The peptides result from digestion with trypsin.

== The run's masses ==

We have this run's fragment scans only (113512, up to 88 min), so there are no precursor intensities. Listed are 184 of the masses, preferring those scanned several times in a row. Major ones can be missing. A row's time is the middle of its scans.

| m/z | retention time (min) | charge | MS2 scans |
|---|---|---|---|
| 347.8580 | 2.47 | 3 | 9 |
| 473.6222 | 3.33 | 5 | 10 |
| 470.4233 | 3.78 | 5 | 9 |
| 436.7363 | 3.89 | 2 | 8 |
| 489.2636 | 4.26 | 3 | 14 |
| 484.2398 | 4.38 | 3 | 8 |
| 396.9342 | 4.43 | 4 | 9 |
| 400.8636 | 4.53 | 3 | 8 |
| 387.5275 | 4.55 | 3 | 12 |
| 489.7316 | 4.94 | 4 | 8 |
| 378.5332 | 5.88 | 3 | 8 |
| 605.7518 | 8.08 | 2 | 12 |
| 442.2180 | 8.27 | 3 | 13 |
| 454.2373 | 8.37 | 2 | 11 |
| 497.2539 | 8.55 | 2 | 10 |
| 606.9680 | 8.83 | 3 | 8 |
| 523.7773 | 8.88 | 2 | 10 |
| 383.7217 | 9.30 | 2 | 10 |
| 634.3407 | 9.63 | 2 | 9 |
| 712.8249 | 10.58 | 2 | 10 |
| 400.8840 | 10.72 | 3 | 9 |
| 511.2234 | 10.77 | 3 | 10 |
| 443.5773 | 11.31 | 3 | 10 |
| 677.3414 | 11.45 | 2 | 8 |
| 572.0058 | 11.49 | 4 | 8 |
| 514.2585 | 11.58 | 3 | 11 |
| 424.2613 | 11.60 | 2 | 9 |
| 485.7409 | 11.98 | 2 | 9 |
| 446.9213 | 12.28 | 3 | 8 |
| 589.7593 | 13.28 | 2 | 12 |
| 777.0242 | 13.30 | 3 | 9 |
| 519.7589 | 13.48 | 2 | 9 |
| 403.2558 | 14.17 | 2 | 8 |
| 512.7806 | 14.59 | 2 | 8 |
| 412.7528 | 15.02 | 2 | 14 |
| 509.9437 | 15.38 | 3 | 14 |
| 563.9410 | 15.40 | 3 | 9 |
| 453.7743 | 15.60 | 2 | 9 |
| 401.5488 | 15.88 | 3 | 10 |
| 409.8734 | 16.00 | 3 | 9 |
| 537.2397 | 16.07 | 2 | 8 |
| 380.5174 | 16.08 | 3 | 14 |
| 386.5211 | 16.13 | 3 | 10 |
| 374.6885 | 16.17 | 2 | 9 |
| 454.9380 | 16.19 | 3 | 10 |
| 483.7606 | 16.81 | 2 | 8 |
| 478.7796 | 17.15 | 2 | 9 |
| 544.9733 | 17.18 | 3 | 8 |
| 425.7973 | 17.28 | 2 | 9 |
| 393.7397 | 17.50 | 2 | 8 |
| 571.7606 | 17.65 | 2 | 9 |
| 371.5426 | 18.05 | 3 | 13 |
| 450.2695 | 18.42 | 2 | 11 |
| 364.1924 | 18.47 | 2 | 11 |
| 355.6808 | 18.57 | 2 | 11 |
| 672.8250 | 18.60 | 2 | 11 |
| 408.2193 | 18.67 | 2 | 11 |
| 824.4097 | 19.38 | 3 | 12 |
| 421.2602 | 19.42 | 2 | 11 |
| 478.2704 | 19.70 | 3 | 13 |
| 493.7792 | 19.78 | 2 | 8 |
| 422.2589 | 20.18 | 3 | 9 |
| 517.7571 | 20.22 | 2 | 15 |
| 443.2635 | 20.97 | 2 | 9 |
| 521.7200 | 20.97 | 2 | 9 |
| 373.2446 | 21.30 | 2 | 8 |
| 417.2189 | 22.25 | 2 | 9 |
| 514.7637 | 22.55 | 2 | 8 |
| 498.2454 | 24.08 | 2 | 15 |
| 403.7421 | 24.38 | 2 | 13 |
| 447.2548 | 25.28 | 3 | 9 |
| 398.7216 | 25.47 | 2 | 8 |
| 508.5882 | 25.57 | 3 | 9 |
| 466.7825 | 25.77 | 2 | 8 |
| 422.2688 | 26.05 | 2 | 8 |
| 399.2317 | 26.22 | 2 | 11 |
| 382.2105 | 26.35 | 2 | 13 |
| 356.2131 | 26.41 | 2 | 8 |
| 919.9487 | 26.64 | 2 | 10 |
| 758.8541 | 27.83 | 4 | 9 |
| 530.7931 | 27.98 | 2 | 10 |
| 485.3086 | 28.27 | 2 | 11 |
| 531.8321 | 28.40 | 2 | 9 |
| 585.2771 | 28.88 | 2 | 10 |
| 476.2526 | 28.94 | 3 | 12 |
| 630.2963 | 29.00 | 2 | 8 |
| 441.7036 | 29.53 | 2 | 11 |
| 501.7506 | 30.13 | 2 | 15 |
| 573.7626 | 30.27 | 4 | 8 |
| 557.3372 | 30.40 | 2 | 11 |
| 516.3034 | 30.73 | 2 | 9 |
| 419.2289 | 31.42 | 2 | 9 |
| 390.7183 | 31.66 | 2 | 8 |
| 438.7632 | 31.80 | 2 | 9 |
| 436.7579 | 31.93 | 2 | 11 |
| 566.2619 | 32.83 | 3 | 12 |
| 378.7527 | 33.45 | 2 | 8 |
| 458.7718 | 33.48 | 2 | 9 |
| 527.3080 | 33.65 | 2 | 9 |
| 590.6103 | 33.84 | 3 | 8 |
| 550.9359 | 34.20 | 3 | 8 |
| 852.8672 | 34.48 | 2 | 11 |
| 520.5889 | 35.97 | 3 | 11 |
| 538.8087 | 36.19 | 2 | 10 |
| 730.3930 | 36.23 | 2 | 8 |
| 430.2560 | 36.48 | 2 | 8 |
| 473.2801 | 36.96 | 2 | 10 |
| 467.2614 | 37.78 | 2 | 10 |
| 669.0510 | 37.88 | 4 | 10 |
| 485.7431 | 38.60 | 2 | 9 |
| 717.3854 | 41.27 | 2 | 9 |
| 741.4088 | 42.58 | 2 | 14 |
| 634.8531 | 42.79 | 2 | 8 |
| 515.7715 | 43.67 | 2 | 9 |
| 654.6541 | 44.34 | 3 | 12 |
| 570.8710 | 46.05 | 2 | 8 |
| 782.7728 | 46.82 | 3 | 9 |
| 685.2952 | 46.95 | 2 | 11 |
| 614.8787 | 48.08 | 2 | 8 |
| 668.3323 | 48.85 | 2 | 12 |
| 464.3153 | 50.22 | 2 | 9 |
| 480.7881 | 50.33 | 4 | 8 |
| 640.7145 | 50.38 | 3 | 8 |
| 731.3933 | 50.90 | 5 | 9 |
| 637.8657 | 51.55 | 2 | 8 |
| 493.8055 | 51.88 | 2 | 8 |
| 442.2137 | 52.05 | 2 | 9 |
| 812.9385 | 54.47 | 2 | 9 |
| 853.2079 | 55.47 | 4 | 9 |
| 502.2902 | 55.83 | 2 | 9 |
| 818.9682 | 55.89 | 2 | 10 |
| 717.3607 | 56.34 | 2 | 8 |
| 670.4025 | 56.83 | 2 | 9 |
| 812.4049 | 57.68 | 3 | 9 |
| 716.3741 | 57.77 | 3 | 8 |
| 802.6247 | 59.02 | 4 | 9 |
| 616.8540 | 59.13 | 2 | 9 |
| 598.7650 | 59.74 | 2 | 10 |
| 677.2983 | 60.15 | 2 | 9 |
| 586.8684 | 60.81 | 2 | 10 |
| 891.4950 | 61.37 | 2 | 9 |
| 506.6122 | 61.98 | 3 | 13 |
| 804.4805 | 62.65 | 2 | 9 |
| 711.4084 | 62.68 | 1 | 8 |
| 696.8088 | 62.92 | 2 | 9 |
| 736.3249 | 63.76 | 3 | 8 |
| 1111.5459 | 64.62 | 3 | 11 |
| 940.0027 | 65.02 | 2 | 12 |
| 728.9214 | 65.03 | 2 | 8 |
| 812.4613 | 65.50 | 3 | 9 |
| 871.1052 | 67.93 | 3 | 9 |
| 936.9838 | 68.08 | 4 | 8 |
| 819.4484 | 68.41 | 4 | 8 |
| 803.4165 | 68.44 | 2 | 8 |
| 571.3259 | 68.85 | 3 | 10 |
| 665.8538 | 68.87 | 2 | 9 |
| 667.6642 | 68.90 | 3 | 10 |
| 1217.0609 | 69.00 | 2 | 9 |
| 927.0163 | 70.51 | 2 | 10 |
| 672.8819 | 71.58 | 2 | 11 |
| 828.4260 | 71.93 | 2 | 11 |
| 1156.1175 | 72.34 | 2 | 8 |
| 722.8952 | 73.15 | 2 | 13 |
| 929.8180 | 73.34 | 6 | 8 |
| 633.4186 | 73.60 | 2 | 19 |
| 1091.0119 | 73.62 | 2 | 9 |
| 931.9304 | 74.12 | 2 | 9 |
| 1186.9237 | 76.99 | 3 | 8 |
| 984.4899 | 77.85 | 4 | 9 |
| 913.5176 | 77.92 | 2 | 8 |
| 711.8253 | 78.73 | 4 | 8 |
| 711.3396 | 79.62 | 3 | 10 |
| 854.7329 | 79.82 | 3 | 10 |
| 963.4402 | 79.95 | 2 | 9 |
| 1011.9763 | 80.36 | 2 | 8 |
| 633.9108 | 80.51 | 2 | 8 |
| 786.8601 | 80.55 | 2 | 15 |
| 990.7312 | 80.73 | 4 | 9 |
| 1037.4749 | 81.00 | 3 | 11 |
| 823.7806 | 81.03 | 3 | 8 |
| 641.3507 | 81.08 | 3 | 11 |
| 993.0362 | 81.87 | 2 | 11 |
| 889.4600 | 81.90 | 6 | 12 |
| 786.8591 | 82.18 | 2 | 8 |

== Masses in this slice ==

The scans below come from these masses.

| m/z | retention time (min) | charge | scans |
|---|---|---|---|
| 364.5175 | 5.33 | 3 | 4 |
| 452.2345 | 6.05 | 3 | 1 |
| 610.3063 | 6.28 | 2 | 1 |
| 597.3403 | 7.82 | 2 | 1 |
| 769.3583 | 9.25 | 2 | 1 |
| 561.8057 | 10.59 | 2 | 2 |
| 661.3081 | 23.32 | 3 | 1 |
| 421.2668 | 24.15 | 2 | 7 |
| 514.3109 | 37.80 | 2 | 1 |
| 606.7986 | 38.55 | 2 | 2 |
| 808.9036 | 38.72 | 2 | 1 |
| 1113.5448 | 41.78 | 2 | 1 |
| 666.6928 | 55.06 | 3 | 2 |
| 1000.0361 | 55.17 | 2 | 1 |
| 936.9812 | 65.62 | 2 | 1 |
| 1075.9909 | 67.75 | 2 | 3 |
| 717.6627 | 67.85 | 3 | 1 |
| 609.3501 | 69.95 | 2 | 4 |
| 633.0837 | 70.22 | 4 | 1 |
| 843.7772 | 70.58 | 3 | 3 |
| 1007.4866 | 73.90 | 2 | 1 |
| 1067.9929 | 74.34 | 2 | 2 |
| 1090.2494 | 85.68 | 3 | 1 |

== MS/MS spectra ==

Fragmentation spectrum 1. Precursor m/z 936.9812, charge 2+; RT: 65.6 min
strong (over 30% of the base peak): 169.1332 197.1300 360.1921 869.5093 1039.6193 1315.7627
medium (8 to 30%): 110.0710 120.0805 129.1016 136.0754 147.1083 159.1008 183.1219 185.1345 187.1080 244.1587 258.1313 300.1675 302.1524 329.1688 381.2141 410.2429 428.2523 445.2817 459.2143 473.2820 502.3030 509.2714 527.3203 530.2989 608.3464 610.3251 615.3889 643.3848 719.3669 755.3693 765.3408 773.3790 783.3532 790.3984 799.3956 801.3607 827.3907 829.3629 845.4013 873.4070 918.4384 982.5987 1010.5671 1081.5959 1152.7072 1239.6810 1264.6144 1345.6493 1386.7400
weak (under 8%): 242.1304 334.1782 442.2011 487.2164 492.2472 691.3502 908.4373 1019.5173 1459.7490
Call: GSDNIFGTAPWSIVPSPK, probable
Peak labels:
428.25  y4+
527.32  y5+
1010.57  y9+
1081.60  y10+
1239.68  y12+
1386.74  y13+
487.22  b5+
129.10  y1-H2O+
410.24  y4-H2O+
120.08  immonium F

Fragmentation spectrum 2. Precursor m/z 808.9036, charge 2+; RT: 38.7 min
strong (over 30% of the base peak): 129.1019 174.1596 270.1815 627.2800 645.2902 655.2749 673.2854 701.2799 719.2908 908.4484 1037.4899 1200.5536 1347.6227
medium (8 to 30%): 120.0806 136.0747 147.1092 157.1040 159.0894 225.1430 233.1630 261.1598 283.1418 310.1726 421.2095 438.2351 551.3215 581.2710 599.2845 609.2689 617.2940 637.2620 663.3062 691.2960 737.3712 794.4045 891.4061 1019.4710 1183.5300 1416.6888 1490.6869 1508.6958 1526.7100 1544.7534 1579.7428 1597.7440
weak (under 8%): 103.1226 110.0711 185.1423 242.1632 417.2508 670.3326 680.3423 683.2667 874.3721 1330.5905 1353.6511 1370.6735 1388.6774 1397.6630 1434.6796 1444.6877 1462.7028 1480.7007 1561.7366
Call: GVIFYENGGELQYK, confident
Peak labels:
310.17  y2+
438.24  y3+
551.32  y4+
794.40  y7+
908.45  y8+
1037.49  y9+
1200.55  y10+
1347.62  y11+
270.18  b3+
417.25  b4+
421.21  y3-NH3+
1019.47  y9-H2O+
1183.53  y10-NH3+
1330.59  y11-NH3+
129.10  a2+
120.08  immonium F
136.07  immonium Y

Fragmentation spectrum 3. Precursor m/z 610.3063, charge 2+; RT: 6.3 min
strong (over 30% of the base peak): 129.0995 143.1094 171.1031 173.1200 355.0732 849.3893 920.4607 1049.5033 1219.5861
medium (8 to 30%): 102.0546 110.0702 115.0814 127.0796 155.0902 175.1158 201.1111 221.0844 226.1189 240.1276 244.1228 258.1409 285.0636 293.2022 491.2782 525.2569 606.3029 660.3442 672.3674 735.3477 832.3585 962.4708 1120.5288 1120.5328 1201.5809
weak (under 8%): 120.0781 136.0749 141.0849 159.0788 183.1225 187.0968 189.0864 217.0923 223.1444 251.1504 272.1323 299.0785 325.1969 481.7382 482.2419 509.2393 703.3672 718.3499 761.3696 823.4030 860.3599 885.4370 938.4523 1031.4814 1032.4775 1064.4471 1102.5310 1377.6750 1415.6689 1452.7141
Call: VASINEDMGKR, confident
Peak labels:
175.12  y1+
491.28  y4+
606.30  y5+
735.35  y6+
849.39  y7+
962.47  y8+
481.74  y8++
1049.50  y9+
525.26  y9++
1120.53  y10+
258.14  b3+
832.36  y7-NH3+
1031.48  y9-H2O+
1032.48  y9-NH3+
1102.53  y10-H2O+
102.05  immonium E
482.24  y8++ isotope

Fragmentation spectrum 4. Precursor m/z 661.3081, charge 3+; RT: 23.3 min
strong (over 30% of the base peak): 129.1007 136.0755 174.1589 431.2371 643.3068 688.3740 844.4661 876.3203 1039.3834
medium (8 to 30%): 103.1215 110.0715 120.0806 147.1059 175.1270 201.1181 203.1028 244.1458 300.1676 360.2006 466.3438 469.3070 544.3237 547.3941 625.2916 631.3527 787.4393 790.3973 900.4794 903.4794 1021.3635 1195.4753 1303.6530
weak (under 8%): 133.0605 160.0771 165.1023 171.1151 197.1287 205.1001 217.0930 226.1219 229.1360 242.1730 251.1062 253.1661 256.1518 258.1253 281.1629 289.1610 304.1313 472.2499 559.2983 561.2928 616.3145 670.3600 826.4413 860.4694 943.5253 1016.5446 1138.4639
Call: KDDDDASEYVGVGSIAAGGR, confident
Peak labels:
289.16  y3+
360.20  y4+
431.24  y5+
544.32  y6+
631.35  y7+
688.37  y8+
787.44  y9+
844.47  y10+
943.53  y11+
876.32  b8+
1039.38  b9+
1138.46  b10+
1195.48  b11+
670.36  y8-H2O+
826.44  y10-H2O+
226.12  b2-H2O+
1021.36  b9-H2O+
136.08  immonium Y

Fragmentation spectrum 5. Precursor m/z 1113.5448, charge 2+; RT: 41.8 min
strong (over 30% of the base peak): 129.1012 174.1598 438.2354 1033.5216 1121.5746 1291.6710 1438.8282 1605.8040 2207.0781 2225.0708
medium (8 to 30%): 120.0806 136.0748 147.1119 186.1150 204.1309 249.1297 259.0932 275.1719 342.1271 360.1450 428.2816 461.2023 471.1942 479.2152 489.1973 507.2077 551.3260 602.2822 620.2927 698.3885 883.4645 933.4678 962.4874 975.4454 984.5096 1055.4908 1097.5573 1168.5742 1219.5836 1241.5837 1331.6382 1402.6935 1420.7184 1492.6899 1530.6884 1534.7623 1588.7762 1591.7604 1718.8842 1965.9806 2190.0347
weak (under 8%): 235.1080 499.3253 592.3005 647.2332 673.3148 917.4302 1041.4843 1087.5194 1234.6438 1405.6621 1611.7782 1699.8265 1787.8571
Call: EETFIANEGLHTGQFIYAGK at M+1, confident
Peak labels:
147.11  y1+
204.13  y2+
275.17  y3+
438.24  y4+
551.33  y5+
698.39  y6+
883.46  y8+
984.51  y9+
1121.57  y10+
1234.64  y11+
1291.67  y12+
1420.72  y13+
1534.76  y14+
1605.80  y15+
1718.88  y16+
933.47  y17++
259.09  b2+
360.15  b3+
507.21  b4+
620.29  b5+
1241.58  b11+
1787.86  b16+
129.10  y1-H2O+
1402.69  y13-H2O+
1588.78  y15-NH3+
342.13  b3-H2O+
489.20  b4-H2O+
602.28  b5-H2O+
673.31  b6-H2O+
479.22  a4+
592.30  a5+
2225.07  precursor+
235.11  YA internal
120.08  immonium F
136.07  immonium Y

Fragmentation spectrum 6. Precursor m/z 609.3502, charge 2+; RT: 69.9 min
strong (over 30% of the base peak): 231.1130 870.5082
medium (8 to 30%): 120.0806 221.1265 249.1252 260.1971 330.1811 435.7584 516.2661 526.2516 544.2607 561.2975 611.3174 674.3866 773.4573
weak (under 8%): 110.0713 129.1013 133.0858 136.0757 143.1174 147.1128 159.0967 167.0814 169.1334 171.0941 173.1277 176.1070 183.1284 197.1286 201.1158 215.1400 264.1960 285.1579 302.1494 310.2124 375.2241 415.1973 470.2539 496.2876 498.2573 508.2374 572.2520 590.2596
Call: FTVPVLWDLK, confident
Peak labels:
147.11  y1+
260.20  y2+
375.22  y3+
561.30  y4+
674.39  y5+
773.46  y6+
870.51  y7+
435.76  y7++
249.13  b2+
129.10  y1-H2O+
231.11  b2-H2O+
330.18  b3-H2O+
221.13  a2+
169.13  VP-CO internal
197.13  VP internal
310.21  PVL internal
415.20  LWD internal
611.32  PVLWD internal
120.08  immonium F

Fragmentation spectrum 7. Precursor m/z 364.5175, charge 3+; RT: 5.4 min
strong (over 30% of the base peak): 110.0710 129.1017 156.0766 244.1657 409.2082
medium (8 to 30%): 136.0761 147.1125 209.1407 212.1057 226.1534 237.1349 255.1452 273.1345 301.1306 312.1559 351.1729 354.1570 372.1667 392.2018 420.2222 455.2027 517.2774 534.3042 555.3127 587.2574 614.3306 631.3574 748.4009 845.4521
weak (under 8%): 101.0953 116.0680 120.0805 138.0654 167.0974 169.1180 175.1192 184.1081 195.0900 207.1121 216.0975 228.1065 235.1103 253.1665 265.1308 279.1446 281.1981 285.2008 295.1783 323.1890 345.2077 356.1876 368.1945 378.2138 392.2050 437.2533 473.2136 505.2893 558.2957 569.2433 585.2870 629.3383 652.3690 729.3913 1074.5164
Call: HYATNIHVH, confident
Peak labels:
156.08  y1+
255.15  y2+
392.21  y3+
505.29  y4+
301.13  b2+
372.17  b3+
473.21  b4+
587.26  b5+
138.07  y1-H2O+
237.13  y2-H2O+
354.16  b3-H2O+
455.20  b4-H2O+
228.11  b4-H2O++
569.24  b5-H2O+
273.13  a2+
110.07  immonium H
136.08  immonium Y

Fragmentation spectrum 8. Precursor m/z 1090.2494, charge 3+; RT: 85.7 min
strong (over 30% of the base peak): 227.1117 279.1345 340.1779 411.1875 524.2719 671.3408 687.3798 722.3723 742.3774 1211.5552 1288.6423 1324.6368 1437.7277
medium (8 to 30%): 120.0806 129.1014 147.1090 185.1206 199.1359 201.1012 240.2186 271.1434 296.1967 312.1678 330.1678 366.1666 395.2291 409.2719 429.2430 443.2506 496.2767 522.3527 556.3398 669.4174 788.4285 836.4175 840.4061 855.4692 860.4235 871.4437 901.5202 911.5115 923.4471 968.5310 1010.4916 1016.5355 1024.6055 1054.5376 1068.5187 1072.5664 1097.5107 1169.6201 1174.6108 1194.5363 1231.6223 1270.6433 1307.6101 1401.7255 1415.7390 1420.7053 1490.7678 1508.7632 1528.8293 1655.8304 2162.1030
Call: LSELLLQNIFEDIPELIGGSADLTPSNLTR, confident
Peak labels:
687.38  y6+
788.43  y7+
901.52  y8+
1016.54  y9+
1174.61  y11+
1231.62  y12+
1288.64  y13+
1401.73  y14+
330.17  b3+
443.25  b4+
556.34  b5+
669.42  b6+
911.51  b8+
1024.61  b9+
1415.74  b12+
1528.83  b13+
1270.64  y13-H2O+
120.08  immonium F

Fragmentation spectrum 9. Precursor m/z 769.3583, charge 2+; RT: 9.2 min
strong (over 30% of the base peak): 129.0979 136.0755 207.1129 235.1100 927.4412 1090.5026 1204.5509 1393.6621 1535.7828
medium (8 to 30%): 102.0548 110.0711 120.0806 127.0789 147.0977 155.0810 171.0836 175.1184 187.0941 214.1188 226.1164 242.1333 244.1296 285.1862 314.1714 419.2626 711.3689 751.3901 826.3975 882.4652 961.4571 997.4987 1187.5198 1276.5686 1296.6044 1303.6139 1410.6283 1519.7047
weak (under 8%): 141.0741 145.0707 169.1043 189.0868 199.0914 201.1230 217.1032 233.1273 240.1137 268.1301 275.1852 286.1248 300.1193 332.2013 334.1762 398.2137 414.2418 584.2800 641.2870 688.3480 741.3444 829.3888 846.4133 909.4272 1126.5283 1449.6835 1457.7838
Call: AYVNYTDYESGKK, confident
Peak labels:
419.26  y4+
711.37  y6+
826.40  y7+
927.44  y8+
1090.50  y9+
1204.55  y10+
1303.61  y11+
235.11  b2+
334.18  b3+
909.43  y8-H2O+
1187.52  y10-NH3+
207.11  a2+
102.05  immonium E
136.08  immonium Y

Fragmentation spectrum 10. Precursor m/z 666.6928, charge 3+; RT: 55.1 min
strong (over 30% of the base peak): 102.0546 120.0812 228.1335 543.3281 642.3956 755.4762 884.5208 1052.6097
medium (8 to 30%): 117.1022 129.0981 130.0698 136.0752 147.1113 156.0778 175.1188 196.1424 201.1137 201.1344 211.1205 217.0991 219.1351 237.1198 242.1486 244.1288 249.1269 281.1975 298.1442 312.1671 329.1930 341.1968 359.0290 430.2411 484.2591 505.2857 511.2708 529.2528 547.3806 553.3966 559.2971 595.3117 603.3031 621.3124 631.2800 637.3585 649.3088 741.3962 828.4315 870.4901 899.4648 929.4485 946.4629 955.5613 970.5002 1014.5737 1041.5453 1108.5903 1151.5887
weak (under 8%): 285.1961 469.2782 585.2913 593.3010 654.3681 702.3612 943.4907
Call: VQLFTNNEPAEIVLTGPR, confident
Peak labels:
175.12  y1+
329.19  y3+
430.24  y4+
543.33  y5+
642.40  y6+
755.48  y7+
884.52  y8+
955.56  y9+
1052.61  y10+
228.13  b2+
946.46  b8+
312.17  y3-NH3+
469.28  y9-H2O++
242.15  QL internal
102.05  immonium E
120.08  immonium F

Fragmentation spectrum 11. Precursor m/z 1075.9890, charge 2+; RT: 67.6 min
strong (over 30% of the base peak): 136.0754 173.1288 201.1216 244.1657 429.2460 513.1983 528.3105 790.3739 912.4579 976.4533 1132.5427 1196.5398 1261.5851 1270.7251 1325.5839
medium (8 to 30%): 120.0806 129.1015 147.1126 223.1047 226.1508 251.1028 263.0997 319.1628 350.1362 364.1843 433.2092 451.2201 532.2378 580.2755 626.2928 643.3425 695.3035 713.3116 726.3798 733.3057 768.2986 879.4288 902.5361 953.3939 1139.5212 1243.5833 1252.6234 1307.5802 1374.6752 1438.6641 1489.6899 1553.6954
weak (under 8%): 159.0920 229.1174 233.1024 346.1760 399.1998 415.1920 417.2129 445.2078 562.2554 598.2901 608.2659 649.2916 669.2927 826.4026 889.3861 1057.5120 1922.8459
Call: SLYSFDLEGYWM[+15.9949]DVGQPK, confident
Peak labels:
147.11  y1+
244.17  y2+
429.25  y4+
528.31  y5+
643.34  y6+
790.37  y7+
976.45  y8+
1139.52  y9+
1196.54  y10+
1325.58  y11+
1438.66  y12+
1553.70  y13+
201.12  b2+
364.18  b3+
451.22  b4+
598.29  b5+
713.31  b6+
826.40  b7+
129.10  y1-H2O+
726.38  y7-CH4SO+
912.46  y8-CH4SO+
1132.54  y10-CH4SO+
1261.59  y11-CH4SO+
1307.58  y11-H2O+
1374.68  y12-CH4SO+
1489.69  y13-CH4SO+
346.18  b3-H2O+
433.21  b4-H2O+
580.28  b5-H2O+
695.30  b6-H2O+
173.13  a2+
229.12  DL internal
251.10  YS internal
350.14  SFD internal
513.20  YSFD internal
120.08  immonium F
136.08  immonium Y
159.09  immonium W

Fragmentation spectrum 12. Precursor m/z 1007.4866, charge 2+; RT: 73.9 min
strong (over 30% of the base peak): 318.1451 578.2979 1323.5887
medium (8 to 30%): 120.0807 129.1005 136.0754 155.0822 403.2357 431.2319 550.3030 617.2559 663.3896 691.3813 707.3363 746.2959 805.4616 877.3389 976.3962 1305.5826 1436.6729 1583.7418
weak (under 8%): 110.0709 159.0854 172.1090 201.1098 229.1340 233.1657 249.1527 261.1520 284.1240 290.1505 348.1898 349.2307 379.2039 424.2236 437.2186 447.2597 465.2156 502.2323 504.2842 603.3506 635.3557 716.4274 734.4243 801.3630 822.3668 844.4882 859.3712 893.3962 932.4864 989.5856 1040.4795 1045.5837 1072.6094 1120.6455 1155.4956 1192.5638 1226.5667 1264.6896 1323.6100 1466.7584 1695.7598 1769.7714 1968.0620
Call: PGYIFIPADFADEMVSNK, confident
Peak labels:
261.15  y2+
348.19  y3+
447.26  y4+
707.34  y6+
822.37  y7+
893.40  y8+
1040.48  y9+
1155.50  y10+
1323.59  y12+
1583.74  y14+
155.08  b2+
318.15  b3+
431.23  b4+
578.30  b5+
691.38  b6+
1436.67  b13+
1305.58  y12-H2O+
290.15  a3+
403.24  a4+
550.30  a5+
663.39  a6+
284.12  PAD internal
424.22  YIF internal
502.23  PADFA internal
617.26  PADFAD internal
120.08  immonium F
136.08  immonium Y

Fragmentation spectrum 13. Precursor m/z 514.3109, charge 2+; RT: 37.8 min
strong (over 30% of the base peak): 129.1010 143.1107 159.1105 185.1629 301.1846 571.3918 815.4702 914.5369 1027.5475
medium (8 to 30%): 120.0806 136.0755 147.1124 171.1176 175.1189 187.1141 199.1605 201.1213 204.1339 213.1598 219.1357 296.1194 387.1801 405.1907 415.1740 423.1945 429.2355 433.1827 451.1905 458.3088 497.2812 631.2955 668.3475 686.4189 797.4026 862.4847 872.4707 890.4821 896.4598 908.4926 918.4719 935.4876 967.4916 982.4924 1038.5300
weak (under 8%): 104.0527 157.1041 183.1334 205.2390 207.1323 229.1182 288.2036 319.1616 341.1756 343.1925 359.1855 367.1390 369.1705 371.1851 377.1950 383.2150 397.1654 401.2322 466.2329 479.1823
Call: IVEDLGIIR, confident
Peak labels:
175.12  y1+
288.20  y2+
458.31  y4+
571.39  y5+
686.42  y6+
815.47  y7+
914.54  y8+
213.16  b2+
185.16  a2+

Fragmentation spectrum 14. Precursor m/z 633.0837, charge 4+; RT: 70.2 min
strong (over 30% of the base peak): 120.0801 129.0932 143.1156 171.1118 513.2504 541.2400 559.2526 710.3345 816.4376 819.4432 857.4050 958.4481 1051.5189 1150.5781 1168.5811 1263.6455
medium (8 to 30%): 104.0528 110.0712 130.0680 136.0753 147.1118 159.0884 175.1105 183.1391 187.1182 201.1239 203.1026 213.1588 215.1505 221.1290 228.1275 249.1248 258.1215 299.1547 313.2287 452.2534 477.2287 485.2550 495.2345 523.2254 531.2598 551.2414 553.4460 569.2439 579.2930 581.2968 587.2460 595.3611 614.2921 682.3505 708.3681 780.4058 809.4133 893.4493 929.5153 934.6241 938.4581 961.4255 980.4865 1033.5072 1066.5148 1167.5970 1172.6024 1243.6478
Call: GLGSSGAAVVAGVM[+15.9949]LANEIGQLHFSK, possible
Peak labels:
147.11  y1+
816.44  y7+
929.52  y8+
1172.60  y10+
1243.65  y11+
171.11  b2+
682.35  b9-H2O+
143.12  a2+
104.05  immonium M
110.07  immonium H
120.08  immonium F
Probably mixed in: GLGIAWEPLTFEEYAAK (3+, m/z 632.33): y6+ 710.33, y7+ 857.41, y8+ 958.45, y10+ 1168.58

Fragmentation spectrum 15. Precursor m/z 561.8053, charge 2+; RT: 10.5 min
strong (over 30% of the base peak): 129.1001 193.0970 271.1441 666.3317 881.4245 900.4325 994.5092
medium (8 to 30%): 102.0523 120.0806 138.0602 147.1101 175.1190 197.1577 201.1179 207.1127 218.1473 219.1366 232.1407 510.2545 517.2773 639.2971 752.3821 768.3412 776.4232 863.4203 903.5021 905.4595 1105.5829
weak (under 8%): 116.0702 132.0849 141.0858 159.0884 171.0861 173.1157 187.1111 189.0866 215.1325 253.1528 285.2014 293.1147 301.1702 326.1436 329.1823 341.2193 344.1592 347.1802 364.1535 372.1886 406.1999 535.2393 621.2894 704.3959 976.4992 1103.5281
Call: KLELEYEAK, confident
Peak labels:
147.11  y1+
218.15  y2+
510.25  y4+
639.30  y5+
752.38  y6+
881.42  y7+
994.51  y8+
776.42  b6+
905.46  b7+
976.50  b8+
329.18  y3-H2O+
621.29  y5-H2O+
863.42  y7-H2O+
406.20  LEY internal
535.24  ELEY internal

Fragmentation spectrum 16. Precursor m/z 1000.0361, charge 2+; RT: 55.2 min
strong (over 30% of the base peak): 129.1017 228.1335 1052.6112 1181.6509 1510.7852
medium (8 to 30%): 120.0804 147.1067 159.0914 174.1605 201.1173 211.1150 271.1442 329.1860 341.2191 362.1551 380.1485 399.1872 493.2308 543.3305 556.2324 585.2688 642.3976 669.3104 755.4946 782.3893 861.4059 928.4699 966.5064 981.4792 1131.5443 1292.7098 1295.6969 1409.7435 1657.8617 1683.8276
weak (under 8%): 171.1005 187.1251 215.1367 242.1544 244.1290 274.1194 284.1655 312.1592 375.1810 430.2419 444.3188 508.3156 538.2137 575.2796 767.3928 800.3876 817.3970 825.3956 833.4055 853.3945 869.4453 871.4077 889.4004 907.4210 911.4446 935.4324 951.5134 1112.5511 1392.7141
Call: VQLFTNNEPAEIVLTGPR at M+1, confident
Peak labels:
430.24  y4+
543.33  y5+
642.40  y6+
1052.61  y10+
1181.65  y11+
1295.70  y12+
1409.74  y13+
1510.79  y14+
1657.86  y15+
228.13  b2+
341.22  b3+
1392.71  y13-NH3+
800.39  b7-NH3+
120.08  immonium F

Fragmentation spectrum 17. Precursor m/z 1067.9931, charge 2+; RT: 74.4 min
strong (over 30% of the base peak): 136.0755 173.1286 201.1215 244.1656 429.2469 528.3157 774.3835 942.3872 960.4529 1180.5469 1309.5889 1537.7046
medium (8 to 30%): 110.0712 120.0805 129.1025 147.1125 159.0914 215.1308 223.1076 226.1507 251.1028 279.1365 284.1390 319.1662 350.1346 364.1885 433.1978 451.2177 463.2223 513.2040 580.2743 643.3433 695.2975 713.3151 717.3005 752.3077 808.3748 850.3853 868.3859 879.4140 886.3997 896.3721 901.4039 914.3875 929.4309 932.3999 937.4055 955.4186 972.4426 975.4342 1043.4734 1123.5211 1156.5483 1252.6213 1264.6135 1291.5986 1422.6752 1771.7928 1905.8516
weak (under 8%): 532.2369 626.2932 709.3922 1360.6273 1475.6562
Compared with scan 11, the neutral mass is about 15.99 Da lighter. Recurring here: that scan's b3+, b4+, b6+, y1+, y2+, y4+, y5+ and y6+. Shifted by that mass: that scan's y7+ to 774.38, y8+ to 960.45, y9+ to 1123.52, y10+ to 1180.55, y11+ to 1309.59.
Call: SLYSFDLEGYWMDVGQPK, confident
Peak labels:
147.11  y1+
244.17  y2+
429.25  y4+
528.32  y5+
643.34  y6+
774.38  y7+
960.45  y8+
1123.52  y9+
1180.55  y10+
1309.59  y11+
1422.68  y12+
1537.70  y13+
1771.79  y15+
886.40  y15++
201.12  b2+
364.19  b3+
451.22  b4+
713.32  b6+
129.10  y1-H2O+
1291.60  y11-H2O+
580.27  b5-H2O+
695.30  b6-H2O+
808.37  b7-H2O+
173.13  a2+
223.11  YS-CO internal
251.10  YS internal
350.13  SFD internal
463.22  SFDL internal
120.08  immonium F
136.08  immonium Y
159.09  immonium W

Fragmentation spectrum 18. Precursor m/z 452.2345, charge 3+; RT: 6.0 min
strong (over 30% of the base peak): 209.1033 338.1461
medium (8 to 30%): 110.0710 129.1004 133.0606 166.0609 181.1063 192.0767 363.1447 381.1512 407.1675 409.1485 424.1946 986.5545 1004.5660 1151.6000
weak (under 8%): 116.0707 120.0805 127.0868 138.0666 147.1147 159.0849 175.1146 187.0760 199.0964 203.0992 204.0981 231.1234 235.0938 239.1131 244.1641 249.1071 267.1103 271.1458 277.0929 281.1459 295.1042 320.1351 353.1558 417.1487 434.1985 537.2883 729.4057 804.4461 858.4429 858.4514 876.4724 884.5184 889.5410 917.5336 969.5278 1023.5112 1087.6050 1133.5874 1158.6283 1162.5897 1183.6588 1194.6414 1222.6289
Call: KHDRPGLLSM[+15.9949]AN, confident
Peak labels:
133.06  y1+
204.10  y2+
537.29  b4+
804.45  b7+
917.53  b8+
1004.57  b9+
1151.60  b10+
1222.63  b11+
1162.59  y11-CH4SO+
986.55  b9-H2O+
1087.61  b10-CH4SO+
1133.59  b10-H2O+
889.54  a8+
1194.64  a11+
110.07  immonium H

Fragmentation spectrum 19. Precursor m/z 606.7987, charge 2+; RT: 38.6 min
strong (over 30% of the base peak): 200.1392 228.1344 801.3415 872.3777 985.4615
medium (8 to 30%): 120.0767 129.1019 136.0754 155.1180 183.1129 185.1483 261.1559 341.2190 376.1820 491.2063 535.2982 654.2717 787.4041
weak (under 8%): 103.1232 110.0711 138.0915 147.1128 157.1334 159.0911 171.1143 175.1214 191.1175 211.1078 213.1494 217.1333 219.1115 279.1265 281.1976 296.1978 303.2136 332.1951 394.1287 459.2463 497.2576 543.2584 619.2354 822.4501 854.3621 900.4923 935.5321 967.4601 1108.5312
Call: NLIAFYDDNK, confident
Peak labels:
147.11  y1+
261.16  y2+
376.18  y3+
491.21  y4+
654.27  y5+
801.34  y6+
872.38  y7+
985.46  y8+
228.13  b2+
341.22  b3+
129.10  y1-H2O+
854.36  y7-H2O+
967.46  y8-H2O+
211.11  b2-NH3+
200.14  a2+
191.12  AF-CO internal
219.11  AF internal
332.20  IAF internal
136.08  immonium Y

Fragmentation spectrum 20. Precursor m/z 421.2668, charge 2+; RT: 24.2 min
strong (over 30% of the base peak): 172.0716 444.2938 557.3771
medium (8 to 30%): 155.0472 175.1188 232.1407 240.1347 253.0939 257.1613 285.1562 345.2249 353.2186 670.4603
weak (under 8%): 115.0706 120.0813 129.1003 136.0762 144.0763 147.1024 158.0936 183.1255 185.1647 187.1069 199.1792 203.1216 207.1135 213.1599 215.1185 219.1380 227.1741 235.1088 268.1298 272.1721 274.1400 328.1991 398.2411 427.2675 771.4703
Call: GNIIVLGR, confident
Peak labels:
175.12  y1+
232.14  y2+
345.22  y3+
444.29  y4+
557.38  y5+
670.46  y6+
172.07  b2+
285.16  b3+
398.24  b4+
158.09  y1-NH3+
328.20  y3-NH3+
427.27  y4-NH3+
155.05  b2-NH3+
268.13  b3-NH3+
144.08  a2+
257.16  a3+
185.16  IV-CO internal
199.18  II-CO internal
213.16  IV internal
227.17  II internal

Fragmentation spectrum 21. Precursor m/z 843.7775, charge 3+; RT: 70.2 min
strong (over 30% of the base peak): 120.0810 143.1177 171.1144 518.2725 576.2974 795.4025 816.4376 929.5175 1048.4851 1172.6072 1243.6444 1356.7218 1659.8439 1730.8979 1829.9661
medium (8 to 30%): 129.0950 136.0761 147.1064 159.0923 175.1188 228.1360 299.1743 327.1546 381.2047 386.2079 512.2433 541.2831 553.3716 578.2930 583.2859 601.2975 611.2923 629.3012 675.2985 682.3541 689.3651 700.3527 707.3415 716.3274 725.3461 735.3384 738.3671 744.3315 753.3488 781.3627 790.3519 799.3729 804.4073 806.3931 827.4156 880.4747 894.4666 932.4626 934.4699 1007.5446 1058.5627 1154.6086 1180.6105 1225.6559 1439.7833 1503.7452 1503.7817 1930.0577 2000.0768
Call: GLGSSGAAVVAGVM[+15.9949]LANEIGQLHFSK, confident
Peak labels:
518.27  y4+
816.44  y7+
929.52  y8+
1058.56  y9+
1172.61  y10+
1243.64  y11+
1356.72  y12+
1503.75  y13+
1659.84  y15+
1730.90  y16+
1829.97  y17+
2000.08  y19+
171.11  b2+
228.14  b3+
601.30  b8+
700.35  b9+
1154.61  y10-H2O+
578.29  y10-NH3++
1225.66  y11-H2O+
512.24  b7-H2O+
583.29  b8-H2O+
682.35  b9-H2O+
143.12  a2+
299.17  LAN internal
120.08  immonium F

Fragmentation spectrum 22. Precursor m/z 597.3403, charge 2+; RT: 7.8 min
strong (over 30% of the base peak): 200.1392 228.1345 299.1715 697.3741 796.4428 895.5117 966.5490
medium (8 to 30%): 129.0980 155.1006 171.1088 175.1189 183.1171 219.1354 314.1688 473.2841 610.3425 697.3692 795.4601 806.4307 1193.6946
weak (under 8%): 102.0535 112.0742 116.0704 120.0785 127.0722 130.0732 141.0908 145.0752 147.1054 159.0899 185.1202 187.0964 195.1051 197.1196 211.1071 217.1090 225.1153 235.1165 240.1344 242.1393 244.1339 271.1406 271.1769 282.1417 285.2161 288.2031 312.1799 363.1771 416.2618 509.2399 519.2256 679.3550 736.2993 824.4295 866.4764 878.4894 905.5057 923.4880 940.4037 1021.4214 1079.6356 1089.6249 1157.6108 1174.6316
Call: NLAVVSHGGAIR, confident
Peak labels:
175.12  y1+
288.20  y2+
416.26  y4+
473.28  y5+
610.34  y6+
697.37  y7+
796.44  y8+
895.51  y9+
966.55  y10+
1079.64  y11+
228.13  b2+
299.17  b3+
878.49  y9-NH3+
211.11  b2-NH3+
282.14  b3-NH3+
200.14  a2+
271.18  a3+

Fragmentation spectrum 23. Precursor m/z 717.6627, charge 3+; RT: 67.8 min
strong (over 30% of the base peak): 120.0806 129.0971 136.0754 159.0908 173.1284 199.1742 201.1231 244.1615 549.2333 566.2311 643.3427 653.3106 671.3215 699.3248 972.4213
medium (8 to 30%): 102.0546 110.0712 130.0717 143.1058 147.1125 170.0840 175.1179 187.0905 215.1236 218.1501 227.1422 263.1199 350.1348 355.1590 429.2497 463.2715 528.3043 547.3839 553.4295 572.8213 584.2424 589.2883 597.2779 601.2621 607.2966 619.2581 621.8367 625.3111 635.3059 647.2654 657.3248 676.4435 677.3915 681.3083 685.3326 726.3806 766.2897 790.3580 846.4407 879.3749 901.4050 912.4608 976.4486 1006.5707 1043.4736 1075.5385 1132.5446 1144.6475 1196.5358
The same neutral mass as scan 11, in a different charge state and at about the same time. The peaks in common include that scan's b2+, y1+, y2+, y4+, y5+, y6+, y8+ and y10+.
Call: SLYSFDLEGYWM[+15.9949]DVGQPK, probable
Peak labels:
147.11  y1+
244.16  y2+
429.25  y4+
215.12  y4++
528.30  y5+
643.34  y6+
976.45  y8+
1196.54  y10+
201.12  b2+
227.14  y2-NH3+
726.38  y7-CH4SO+
1132.54  y10-CH4SO+
173.13  a2+
350.13  SFD internal
102.05  immonium E
120.08  immonium F
136.08  immonium Y
159.09  immonium W

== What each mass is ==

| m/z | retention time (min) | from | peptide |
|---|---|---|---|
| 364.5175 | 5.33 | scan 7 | HYATNIHVH |
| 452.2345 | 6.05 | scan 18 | KHDRPGLLSM[+15.9949]AN |
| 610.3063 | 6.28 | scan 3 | VASINEDMGKR |
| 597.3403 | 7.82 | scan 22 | NLAVVSHGGAIR |
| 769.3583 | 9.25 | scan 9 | AYVNYTDYESGKK |
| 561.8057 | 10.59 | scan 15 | KLELEYEAK |
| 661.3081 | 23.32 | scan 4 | KDDDDASEYVGVGSIAAGGR |
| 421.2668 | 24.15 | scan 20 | GNIIVLGR |
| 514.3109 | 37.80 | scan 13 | IVEDLGIIR |
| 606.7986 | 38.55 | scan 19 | NLIAFYDDNK |
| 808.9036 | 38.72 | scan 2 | GVIFYENGGELQYK |
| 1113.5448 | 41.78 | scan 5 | EETFIANEGLHTGQFIYAGK at M+1 |
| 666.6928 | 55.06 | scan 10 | VQLFTNNEPAEIVLTGPR |
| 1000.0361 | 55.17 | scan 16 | VQLFTNNEPAEIVLTGPR at M+1 |
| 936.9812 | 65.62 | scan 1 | GSDNIFGTAPWSIVPSPK |
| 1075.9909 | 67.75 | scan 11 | SLYSFDLEGYWM[+15.9949]DVGQPK |
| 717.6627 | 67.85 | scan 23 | SLYSFDLEGYWM[+15.9949]DVGQPK |
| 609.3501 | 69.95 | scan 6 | FTVPVLWDLK |
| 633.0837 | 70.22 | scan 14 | GLGSSGAAVVAGVM[+15.9949]LANEIGQLHFSK (uncertain) |
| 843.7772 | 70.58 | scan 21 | GLGSSGAAVVAGVM[+15.9949]LANEIGQLHFSK |
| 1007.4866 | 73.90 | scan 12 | PGYIFIPADFADEMVSNK |
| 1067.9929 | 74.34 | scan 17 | SLYSFDLEGYWMDVGQPK |
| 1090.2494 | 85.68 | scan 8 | LSELLLQNIFEDIPELIGGSADLTPSNLTR |